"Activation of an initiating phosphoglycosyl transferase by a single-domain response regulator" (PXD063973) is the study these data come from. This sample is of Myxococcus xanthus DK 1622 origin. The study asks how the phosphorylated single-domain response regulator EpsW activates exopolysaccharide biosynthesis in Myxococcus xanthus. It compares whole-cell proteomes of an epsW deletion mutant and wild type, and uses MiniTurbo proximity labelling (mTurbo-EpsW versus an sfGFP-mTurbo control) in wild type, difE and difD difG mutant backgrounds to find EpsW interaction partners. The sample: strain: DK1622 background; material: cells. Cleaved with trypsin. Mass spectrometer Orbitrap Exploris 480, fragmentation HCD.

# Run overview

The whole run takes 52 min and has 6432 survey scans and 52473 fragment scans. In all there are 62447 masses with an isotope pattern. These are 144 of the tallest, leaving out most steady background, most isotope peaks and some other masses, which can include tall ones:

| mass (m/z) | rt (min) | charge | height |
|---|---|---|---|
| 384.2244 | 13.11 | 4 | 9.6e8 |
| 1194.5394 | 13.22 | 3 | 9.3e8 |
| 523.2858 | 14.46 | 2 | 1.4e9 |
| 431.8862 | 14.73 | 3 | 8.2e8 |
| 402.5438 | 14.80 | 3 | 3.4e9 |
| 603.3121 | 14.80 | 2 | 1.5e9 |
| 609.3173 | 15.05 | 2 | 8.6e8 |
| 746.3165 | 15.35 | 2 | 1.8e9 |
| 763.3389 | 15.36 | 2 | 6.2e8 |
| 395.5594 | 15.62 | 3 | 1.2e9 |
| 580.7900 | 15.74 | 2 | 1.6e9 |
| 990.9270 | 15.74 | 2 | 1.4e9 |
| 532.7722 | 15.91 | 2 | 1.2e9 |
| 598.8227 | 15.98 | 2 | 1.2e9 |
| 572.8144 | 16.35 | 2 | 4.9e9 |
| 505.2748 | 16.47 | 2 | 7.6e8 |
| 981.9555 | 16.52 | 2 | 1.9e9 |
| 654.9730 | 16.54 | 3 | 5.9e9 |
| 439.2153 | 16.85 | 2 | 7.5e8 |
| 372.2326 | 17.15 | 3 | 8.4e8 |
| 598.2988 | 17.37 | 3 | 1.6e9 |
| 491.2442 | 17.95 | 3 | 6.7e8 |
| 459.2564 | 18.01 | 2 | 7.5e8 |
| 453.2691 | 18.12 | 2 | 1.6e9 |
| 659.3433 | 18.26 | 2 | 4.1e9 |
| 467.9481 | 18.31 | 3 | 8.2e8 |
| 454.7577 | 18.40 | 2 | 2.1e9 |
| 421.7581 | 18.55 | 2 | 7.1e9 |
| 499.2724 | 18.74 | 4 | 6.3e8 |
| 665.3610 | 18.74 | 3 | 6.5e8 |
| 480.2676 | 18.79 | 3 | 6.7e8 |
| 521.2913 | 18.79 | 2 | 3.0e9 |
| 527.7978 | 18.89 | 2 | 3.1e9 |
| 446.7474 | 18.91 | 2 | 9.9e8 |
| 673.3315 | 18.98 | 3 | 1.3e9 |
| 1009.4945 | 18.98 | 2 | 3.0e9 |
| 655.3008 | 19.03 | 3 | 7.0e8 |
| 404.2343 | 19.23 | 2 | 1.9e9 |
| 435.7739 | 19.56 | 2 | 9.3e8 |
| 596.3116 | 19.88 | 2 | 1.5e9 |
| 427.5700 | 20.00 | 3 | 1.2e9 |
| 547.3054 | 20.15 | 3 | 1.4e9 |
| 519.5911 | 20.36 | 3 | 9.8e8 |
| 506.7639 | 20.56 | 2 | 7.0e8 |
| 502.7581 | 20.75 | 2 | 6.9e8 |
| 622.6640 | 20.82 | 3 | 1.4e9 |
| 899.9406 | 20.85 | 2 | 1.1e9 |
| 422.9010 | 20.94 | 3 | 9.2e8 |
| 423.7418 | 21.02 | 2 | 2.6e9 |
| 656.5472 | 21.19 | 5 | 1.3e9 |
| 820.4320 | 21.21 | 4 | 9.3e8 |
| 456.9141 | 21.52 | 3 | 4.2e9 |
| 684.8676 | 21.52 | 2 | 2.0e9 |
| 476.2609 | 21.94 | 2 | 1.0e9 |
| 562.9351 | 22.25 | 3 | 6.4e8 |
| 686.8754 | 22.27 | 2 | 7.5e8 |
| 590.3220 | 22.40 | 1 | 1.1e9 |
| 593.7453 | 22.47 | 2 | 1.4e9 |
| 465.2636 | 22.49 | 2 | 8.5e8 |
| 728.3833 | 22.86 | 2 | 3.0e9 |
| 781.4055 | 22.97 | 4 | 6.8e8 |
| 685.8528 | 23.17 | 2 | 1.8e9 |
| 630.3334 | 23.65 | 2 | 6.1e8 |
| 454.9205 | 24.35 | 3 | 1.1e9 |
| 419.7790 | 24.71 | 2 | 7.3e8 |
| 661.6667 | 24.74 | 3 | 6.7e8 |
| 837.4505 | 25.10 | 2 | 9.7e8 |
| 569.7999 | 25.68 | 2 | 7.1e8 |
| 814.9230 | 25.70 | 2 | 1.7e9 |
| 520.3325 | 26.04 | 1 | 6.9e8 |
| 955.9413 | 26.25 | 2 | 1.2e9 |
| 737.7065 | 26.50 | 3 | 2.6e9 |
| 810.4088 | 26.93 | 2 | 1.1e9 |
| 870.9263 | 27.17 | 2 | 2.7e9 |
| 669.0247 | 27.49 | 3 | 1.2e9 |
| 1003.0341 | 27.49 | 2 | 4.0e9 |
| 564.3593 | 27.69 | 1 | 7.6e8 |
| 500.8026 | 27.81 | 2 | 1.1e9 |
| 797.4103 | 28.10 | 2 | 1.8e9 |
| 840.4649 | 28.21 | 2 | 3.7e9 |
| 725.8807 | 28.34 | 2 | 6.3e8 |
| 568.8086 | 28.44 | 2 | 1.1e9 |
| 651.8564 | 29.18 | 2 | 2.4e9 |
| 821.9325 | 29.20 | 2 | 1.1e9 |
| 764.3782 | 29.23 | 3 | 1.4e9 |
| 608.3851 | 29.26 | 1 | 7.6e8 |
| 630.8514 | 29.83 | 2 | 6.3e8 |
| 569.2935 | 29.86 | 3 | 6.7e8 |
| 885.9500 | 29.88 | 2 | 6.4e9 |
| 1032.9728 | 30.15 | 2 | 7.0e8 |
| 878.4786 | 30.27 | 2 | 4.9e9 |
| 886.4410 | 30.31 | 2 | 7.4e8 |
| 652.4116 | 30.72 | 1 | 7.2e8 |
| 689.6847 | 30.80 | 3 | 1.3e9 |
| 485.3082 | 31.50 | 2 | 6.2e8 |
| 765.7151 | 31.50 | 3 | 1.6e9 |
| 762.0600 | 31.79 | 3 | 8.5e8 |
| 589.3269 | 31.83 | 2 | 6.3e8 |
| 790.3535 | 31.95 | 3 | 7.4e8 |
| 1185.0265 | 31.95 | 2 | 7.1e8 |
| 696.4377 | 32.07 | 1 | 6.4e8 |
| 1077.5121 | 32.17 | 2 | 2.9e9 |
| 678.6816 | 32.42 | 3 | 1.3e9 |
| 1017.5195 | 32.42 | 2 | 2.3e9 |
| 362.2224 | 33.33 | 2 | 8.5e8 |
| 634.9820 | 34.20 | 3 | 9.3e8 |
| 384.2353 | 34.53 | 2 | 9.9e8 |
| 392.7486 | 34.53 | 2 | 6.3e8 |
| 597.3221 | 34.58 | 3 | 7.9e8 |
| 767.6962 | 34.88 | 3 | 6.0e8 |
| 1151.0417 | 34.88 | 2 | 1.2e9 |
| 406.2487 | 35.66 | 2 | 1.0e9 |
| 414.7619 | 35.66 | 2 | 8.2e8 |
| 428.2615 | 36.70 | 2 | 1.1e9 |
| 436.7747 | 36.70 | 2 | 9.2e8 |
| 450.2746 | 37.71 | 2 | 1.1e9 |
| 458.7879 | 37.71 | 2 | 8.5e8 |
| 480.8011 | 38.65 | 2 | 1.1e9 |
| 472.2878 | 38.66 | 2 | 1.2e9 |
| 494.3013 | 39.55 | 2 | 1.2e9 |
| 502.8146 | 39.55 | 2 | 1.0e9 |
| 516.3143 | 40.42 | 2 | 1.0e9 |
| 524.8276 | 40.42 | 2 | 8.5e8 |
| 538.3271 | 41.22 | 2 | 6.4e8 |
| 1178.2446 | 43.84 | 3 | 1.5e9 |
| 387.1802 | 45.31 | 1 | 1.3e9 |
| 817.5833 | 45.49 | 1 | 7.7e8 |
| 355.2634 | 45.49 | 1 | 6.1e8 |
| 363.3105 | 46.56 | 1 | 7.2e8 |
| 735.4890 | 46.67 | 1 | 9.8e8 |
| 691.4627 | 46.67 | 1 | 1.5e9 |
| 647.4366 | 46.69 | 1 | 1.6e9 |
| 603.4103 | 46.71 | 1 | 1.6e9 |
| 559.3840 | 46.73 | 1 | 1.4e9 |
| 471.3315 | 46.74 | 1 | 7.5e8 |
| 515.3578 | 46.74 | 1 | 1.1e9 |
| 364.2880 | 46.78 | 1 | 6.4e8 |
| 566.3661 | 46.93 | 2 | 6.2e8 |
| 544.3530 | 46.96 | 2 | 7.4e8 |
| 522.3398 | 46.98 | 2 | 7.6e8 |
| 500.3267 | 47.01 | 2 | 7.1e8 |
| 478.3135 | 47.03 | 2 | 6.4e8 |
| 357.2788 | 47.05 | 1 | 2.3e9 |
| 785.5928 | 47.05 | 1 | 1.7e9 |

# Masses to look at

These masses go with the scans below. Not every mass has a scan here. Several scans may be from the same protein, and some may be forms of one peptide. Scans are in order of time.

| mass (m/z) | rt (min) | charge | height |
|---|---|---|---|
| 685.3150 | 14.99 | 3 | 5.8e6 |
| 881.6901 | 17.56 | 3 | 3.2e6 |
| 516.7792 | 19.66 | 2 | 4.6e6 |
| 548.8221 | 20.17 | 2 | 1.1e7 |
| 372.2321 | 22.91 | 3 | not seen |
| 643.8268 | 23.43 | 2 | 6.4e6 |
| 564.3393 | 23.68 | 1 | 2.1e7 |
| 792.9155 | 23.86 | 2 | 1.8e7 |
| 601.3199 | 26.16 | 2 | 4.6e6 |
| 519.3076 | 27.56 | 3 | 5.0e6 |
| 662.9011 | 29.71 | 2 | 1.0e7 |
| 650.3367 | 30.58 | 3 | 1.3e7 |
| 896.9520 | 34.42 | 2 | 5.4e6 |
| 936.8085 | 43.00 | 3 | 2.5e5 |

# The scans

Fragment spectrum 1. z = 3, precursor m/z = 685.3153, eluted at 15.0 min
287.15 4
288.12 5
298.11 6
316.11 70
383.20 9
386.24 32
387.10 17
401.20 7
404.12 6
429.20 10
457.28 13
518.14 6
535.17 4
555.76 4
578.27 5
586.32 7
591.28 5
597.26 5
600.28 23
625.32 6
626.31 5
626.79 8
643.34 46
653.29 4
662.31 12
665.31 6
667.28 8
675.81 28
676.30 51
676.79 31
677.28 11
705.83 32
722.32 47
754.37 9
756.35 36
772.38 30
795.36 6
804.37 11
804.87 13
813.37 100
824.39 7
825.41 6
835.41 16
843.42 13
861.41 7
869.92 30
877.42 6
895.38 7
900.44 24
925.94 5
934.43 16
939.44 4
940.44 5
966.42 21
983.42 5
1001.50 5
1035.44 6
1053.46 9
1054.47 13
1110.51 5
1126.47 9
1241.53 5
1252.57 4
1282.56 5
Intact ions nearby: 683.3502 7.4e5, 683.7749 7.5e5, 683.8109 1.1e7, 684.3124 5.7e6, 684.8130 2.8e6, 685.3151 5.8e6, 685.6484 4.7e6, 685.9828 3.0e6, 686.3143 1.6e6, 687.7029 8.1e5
Peptide call: not identified
Part of the spectrum fits: QDC(+57.02)MIGSSGQMR, charge 2, m/z 685.28; its peaks: b3 404.12, y5 578.27, y7 722.32, y8 835.41, y10 1126.47

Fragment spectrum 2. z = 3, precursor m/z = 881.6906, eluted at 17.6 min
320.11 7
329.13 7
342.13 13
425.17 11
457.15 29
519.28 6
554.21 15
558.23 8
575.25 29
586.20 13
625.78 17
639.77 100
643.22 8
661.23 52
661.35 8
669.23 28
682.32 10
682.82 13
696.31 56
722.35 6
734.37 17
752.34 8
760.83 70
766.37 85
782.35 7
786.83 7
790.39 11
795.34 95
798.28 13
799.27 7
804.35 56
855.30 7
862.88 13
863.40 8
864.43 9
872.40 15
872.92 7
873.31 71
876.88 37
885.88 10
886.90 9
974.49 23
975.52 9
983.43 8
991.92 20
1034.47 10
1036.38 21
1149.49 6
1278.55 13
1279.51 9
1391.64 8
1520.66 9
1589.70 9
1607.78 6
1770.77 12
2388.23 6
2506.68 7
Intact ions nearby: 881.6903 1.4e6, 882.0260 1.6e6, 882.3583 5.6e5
Peptide call: RGPAHAAEEDDELESYPDPDEDEG, confident, 99%
From: HTH OST-type domain-containing protein (MXAN_0030, Q1DGB0)
Fragment annotation:
- 639.77: b12(2+)
- 795.34: b15-H2O(2+)
- 873.31: y8
- 760.83: b14(2+)
- 696.31: b13(2+)
- 804.35: b15(2+)
- 661.23: y6
- 876.88: b16-H2O(2+)
- 575.25: b11(2+)
- 457.15: int. DPDE
- 669.23: int. PDPDED
- 1036.38: y9
- 991.92: b18(2+)
- 554.21: int. PDPDE
- 586.20: int. PDEDE
- 1278.55: b12
- 342.13: int. PDE
- 1770.77: b16
- 425.17: int. PDPD
- 790.39: b8
- 885.88: b16(2+)
- 1034.47: b10
- 1589.70: b15-H2O
- 1520.66: b14
- 1391.64: b13
- 643.22: y6-H2O
- 661.35: b7
- 855.30: y8-H2O
- 320.11: y3
- 1149.49: b11
- 519.28: b5

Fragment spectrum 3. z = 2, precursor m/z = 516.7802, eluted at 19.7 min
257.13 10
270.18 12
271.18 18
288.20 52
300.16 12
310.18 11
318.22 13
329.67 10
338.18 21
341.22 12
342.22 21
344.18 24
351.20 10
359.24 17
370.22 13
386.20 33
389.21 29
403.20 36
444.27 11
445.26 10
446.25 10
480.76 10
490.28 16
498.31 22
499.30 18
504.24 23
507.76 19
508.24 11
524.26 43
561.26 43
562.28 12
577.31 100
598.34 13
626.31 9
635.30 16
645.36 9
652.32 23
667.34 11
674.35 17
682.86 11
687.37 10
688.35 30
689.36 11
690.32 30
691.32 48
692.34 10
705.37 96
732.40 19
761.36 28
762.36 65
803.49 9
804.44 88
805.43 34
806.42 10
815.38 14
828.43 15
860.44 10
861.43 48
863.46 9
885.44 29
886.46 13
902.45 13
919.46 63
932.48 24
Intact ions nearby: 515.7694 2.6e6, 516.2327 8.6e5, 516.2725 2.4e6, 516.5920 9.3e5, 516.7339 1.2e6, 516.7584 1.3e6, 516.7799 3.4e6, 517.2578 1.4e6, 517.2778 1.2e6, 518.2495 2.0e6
Peptide call: EVVQSMLAR, fairly confident, 90%
From: HTH OST-type domain-containing protein (MXAN_0030, Q1DGB0)
Fragment annotation:
- 577.31: y5
- 705.37: y6
- 804.44: y7
- 403.20: int. SMLA
- 688.35: y6-NH3
- 344.18: y6-H2O(2+)
- 359.24: y3
- 490.28: y4
- 310.18: b3-H2O
Apparently also in the isolation window: VAVAWEEAR, charge 2, m/z 515.77; its peaks: b3 270.18, y4 504.24, y5 690.32, y6 761.36

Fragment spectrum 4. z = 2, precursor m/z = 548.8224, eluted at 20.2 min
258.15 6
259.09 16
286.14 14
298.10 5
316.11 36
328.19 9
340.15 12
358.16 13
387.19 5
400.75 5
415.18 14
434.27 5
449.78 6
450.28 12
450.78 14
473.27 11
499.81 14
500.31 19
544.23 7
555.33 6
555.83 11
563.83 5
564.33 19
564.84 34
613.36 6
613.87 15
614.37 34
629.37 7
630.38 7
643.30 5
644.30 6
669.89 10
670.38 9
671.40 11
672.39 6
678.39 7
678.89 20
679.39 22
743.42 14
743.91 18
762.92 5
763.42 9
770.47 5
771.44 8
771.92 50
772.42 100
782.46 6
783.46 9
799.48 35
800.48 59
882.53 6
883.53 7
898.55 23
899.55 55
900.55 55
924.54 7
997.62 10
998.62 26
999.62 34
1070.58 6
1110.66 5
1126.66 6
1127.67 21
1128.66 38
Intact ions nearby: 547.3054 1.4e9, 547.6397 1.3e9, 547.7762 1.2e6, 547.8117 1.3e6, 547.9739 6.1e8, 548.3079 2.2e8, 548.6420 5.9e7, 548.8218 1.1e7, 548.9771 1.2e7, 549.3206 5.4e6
Peptide call: ATGPVNPSLIK, fairly confident, 90%
From: HTH OST-type domain-containing protein (MXAN_0030, Q1DGB0)
Fragment annotation:
- 671.40: y6
- 924.54: y9
- 770.47: y7
- 434.27: y8(2+)
Apparently also in the isolation window: VGEEVEVVGLRPTQK, charge 3, m/z 547.31; its peaks: b3 286.14, b4 415.18, y4 473.27, y5 629.37, b6 643.30, y7 799.48, y8 898.55, y9 997.62, y10 1126.66

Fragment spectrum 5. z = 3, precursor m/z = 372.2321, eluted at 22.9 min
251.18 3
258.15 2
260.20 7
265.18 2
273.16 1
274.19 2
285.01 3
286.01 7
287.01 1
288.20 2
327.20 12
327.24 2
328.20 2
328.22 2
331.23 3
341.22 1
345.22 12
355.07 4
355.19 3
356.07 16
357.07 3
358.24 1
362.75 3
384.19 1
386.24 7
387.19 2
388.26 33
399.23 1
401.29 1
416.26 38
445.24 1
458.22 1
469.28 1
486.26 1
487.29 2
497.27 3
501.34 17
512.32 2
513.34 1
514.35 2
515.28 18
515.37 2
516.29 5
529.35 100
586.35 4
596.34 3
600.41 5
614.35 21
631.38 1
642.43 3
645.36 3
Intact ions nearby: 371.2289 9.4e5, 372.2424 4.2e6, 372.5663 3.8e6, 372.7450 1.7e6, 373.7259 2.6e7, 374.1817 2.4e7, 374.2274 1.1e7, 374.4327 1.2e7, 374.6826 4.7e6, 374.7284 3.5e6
Peptide call: KSGLEVLGAIK, confident, 99%
From: Response regulator (MXAN_6012, Q1CZM6)
Fragment annotation:
- 388.26: y4
- 614.35: b6
- 515.28: b5
- 501.34: y5
- 260.20: y2
- 386.24: b4
- 600.41: y6
- 586.35: a6
- 596.34: b6-H2O
- 251.18: y5(2+)
- 497.27: b5-H2O
- 331.23: y3
- 487.29: a5
- 387.19: int. SGLE
- 258.15: b5(2+)
- 341.22: int. VLGA
- 358.24: a4
- 273.16: b3

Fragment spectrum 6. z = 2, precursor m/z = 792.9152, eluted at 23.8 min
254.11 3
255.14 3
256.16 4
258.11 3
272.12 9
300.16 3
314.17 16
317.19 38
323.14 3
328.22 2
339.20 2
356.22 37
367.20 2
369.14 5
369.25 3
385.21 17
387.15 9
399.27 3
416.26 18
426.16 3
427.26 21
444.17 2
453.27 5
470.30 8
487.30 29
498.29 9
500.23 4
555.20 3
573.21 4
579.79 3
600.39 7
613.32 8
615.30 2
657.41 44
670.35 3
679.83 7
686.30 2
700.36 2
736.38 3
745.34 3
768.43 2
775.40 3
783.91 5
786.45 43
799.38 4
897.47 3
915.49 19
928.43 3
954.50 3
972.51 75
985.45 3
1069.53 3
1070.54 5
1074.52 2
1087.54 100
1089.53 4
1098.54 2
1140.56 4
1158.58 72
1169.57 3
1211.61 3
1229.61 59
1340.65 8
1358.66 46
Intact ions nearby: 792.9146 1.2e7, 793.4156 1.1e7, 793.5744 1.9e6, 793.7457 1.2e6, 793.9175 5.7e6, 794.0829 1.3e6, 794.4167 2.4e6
Peptide call: LLEAADGEEGLAVAAR, confident, 99%
From: Response regulator (MXAN_6012, Q1CZM6)
Fragment annotation:
- 1087.54: y11
- 972.51: y10
- 1158.58: y12
- 1229.61: y13
- 1358.66: y14
- 657.41: y7
- 786.45: y8
- 317.19: y3
- 356.22: b3
- 487.30: y5
- 427.26: b4
- 915.49: y9
- 416.26: y4
- 385.21: int. LEAA
- 314.17: int. LEA
- 498.29: b5
- 272.12: int. EAA
- 387.15: int. EAAD
- 1340.65: y14-H2O
- 470.30: a5
- 613.32: b6
- 679.83: y14(2+)
- 600.39: y6
- 1070.54: a11
- 783.91: prec-H2O(2+)
- 799.38: b8
- 1140.56: y12-H2O
- 254.11: int. EAA-H2O
- 736.38: y15(2+)
- 1211.61: y13-H2O
- 1069.53: y11-H2O
- 258.11: int. AAD
- 954.50: y10-H2O
- 985.45: b10
- 300.16: int. EGL
- 1169.57: b12
- 579.79: y12(2+)
- 928.43: b9
- 615.30: y13(2+)
- 1098.54: b11
- 768.43: y8-H2O
- 328.22: a3

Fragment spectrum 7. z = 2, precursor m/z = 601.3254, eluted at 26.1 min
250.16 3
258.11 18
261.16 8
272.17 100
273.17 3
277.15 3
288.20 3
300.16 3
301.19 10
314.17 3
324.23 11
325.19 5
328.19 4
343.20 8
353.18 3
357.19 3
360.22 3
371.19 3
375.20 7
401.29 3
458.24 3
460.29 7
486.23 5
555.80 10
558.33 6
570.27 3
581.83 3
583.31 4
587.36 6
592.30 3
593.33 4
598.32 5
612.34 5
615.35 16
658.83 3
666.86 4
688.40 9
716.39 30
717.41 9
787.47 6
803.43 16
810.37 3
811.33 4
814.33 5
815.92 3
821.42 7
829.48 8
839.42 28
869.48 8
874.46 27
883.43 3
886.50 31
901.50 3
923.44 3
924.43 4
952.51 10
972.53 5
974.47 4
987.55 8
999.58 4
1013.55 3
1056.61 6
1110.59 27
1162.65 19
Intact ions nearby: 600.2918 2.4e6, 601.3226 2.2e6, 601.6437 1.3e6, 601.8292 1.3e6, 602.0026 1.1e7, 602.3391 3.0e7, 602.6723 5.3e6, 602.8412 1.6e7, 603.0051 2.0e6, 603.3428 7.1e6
Peptide call: DVIADTGIELR, fairly confident, 90%
From: Response regulator (MXAN_6012, Q1CZM6)
Fragment annotation:
- 874.46: y8
- 803.43: y7
- 688.40: y6
- 987.55: y9
- 587.36: y5
- 328.19: b3
- 288.20: y2
Apparently also in the isolation window: EAGLPLLPGSPGTVKDPR, charge 3, m/z 602.00; its peaks: b3 258.11, y2 272.17, b4 371.19, y8 869.48, y10 1013.55, y11 1110.59

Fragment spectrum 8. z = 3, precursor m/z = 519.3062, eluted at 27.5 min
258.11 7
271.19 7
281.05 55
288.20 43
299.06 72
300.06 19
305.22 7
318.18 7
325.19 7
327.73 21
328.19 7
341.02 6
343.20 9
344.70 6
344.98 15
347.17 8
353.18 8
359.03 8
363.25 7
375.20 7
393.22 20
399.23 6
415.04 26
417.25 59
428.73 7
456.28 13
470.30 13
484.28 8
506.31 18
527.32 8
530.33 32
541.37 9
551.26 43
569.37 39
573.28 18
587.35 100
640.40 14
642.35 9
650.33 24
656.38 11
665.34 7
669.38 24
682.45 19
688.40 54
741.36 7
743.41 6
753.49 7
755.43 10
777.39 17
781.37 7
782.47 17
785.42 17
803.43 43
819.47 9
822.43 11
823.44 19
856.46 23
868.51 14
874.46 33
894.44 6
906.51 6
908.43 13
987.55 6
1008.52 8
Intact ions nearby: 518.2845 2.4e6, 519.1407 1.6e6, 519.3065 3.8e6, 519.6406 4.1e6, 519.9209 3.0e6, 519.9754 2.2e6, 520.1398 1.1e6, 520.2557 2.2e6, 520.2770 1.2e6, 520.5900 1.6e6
Relative to scan 7, this peptide measures about 354.26 Da heavier. Shared peaks include scan 7's y2, y5, y6, y7, y8 and y9. Shifted by that mass: scan 7's b3 to 682.45 (b6 here).
Peptide call: ILKDVIADTGIELR, confident, 99%
From: Response regulator (MXAN_6012, Q1CZM6)
Fragment annotation:
- 587.35: y5
- 417.25: y3
- 688.40: y6
- 803.43: y7
- 288.20: y2
- 569.37: b5
- 874.46: y8
- 530.33: y4
- 856.46: y8-H2O
- 682.45: b6
- 785.42: y7-H2O
- 868.51: b8
- 470.30: b4
- 456.28: int. LKDV
- 541.37: a5
- 343.20: int. KDV
- 753.49: b7
- 328.19: int. DVI
- 428.73: y8-H2O(2+)
- 399.23: y3-H2O
- 344.70: y6(2+)
- 987.55: y9

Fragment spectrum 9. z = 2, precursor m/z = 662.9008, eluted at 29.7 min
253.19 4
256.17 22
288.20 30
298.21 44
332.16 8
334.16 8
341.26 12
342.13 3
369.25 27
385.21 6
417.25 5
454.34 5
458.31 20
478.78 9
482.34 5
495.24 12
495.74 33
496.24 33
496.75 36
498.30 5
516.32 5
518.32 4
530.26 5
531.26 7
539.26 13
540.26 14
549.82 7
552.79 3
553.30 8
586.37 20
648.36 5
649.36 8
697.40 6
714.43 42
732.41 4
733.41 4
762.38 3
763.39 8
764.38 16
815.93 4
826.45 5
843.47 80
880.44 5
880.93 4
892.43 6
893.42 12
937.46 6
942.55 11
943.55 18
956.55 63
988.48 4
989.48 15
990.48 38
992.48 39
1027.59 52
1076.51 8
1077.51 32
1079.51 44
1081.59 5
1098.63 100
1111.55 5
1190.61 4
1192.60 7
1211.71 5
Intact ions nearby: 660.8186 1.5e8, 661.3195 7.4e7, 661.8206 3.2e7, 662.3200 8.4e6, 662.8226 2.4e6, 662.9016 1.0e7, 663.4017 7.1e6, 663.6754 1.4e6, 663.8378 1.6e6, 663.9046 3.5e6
Peptide call: LLAALEQQGLLR, confident, 99%
From: HTH OST-type domain-containing protein (MXAN_0030, Q1DGB0)
Fragment annotation:
- 1098.63: y10
- 843.47: y7
- 956.55: y8
- 1027.59: y9
- 298.21: b3
- 714.43: y6
- 288.20: y2
- 369.25: b4
- 256.17: int. LAA
- 458.31: y4
- 586.37: y5
- 341.26: a4
- 478.78: y8(2+)
- 549.82: y10(2+)
- 697.40: y6-NH3
- 385.21: int. AALE
- 826.45: y7-NH3
- 1211.71: y11
- 482.34: b5
- 454.34: a5
- 1081.59: y10-NH3

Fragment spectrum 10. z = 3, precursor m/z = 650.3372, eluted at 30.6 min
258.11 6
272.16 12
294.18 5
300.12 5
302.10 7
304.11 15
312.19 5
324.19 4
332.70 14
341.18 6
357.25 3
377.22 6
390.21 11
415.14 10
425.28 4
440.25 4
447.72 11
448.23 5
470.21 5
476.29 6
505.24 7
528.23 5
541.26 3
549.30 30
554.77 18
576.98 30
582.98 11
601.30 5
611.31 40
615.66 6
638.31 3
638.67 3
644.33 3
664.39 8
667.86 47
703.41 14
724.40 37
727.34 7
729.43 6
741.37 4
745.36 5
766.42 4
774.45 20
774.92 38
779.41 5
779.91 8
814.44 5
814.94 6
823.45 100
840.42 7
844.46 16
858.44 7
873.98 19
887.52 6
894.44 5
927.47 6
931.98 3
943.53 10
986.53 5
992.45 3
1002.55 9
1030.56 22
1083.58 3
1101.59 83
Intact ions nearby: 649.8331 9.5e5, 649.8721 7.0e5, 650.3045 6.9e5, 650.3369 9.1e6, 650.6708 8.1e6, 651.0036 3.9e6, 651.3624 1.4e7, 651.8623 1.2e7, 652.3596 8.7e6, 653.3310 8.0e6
Peptide call: SDTPTLLLVDDDSFVRR, confident, 99%
From: Response regulator (MXAN_6012, Q1CZM6)
Fragment annotation:
- 823.45: y14(2+)
- 667.86: y11(2+)
- 611.31: y10(2+)
- 774.92: y13(2+)
- 724.40: y12(2+)
- 549.30: y14(3+)
- 873.98: y15(2+)
- 554.77: y9(2+)
- 304.11: b3
- 332.70: y5(2+)
- 447.72: y7(2+)
- 390.21: y6(2+)
- 582.98: y15(3+)
- 664.39: y5
- 505.24: y8(2+)
- 814.94: y14-NH3(2+)
- 814.44: y14-H2O(2+)
- 779.41: y6
- 312.19: int. PTL
- 894.44: y7
- 294.18: int. PTL-H2O
- 425.28: int. PTLL
- 644.33: prec-H2O(3+)

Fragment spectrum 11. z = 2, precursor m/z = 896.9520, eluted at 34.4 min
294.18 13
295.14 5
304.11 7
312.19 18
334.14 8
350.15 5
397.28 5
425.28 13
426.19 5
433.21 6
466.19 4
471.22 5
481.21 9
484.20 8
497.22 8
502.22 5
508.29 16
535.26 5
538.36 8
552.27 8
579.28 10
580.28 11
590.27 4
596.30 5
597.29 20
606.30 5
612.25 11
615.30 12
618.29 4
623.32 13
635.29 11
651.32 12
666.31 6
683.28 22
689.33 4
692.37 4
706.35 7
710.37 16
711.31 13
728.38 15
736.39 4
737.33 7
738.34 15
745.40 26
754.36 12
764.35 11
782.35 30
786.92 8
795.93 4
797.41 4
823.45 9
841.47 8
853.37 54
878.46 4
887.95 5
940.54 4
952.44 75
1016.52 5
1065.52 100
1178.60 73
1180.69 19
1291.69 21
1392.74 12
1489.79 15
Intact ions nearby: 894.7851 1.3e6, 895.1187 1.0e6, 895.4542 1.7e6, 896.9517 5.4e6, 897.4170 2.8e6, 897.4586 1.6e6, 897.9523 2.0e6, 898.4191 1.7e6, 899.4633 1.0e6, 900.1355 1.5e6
Relative to scan 10, this peptide measures about 156.10 Da lighter. Recurring here: scan 10's b3. Moved by the same mass, divided by the ion's charge: scan 10's y5 to 508.29 (y4 here), y6 to 623.32 (y5 here), y7 to 738.34 (y6 here), y14(2+) to 745.40 (y13(2+) here), y15(2+) to 795.93 (y14(2+) here).
Peptide call: SDTPTLLLVDDDSFVR, confident, 99%
From: Response regulator (MXAN_6012, Q1CZM6)
Fragment annotation:
- 1065.52: y9
- 952.44: y8
- 1178.60: y10
- 853.37: y7
- 745.40: y13(2+)
- 1291.69: y11
- 597.29: b6-H2O
- 312.19: int. PTL
- 710.37: b7-H2O
- 508.29: y4
- 738.34: y6
- 1489.79: y13
- 728.38: b7
- 425.28: int. PTLL
- 623.32: y5
- 294.18: int. PTL-H2O
- 615.30: b6
- 1392.74: y12
- 823.45: b8-H2O
- 841.47: b8
- 484.20: b5-H2O
- 538.36: int. PTLLL
- 786.92: y14-H2O(2+)
- 304.11: b3
- 502.22: b5
- 606.30: y5-NH3
- 887.95: prec-H2O(2+)
- 736.39: y13-H2O(2+)
- 795.93: y14(2+)
- 940.54: b9

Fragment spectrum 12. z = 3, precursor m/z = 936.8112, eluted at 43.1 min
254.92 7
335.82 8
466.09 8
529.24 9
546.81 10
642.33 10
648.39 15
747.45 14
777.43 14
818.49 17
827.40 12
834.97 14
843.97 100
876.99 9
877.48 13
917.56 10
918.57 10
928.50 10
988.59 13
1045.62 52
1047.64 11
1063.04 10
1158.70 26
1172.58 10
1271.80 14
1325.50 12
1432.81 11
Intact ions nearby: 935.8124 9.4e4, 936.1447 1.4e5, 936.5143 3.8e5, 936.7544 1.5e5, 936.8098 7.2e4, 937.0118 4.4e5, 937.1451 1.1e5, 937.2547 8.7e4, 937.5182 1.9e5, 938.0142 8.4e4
Peptide call: no peptide assigned
Part of the spectrum fits: ANPGTC(+57.02)LLGAVAVGFLVGR, charge 2, m/z 936.51; its peaks: y7 747.45, y8 818.49, b8 827.40, y9 917.56, y10 988.59, y12 1158.70

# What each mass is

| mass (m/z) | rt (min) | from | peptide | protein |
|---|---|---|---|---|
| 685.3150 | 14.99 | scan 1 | not assigned | - |
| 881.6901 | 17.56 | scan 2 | RGPAHAAEEDDELESYPDPDEDEG | HTH OST-type domain-containing protein (Q1DGB0) |
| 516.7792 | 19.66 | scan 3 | EVVQSMLAR | HTH OST-type domain-containing protein (Q1DGB0) |
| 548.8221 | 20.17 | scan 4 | ATGPVNPSLIK | HTH OST-type domain-containing protein (Q1DGB0) |
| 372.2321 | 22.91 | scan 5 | KSGLEVLGAIK | Response regulator (Q1CZM6) |
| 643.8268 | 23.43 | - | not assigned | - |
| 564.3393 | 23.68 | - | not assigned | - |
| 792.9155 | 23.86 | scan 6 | LLEAADGEEGLAVAAR | Response regulator (Q1CZM6) |
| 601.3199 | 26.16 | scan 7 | DVIADTGIELR | Response regulator (Q1CZM6) |
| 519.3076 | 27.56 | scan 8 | ILKDVIADTGIELR | Response regulator (Q1CZM6) |
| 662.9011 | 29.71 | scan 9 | LLAALEQQGLLR | HTH OST-type domain-containing protein (Q1DGB0) |
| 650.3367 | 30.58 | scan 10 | SDTPTLLLVDDDSFVRR | Response regulator (Q1CZM6) |
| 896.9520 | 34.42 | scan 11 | SDTPTLLLVDDDSFVR | Response regulator (Q1CZM6) |
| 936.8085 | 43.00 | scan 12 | not assigned | - |

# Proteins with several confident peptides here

- Scans 2, 3, 4 and 9: 4 peptides of HTH OST-type domain-containing protein (MXAN_0030, Q1DGB0). These scans cover residues 217-236, 259-270 and 297-320 of its 320 residues.
- Scans 5, 6, 7, 8, 10 and 11: 6 peptides of Response regulator (MXAN_6012, Q1CZM6). These scans cover residues 2-48 and 63-73 of its 124 residues.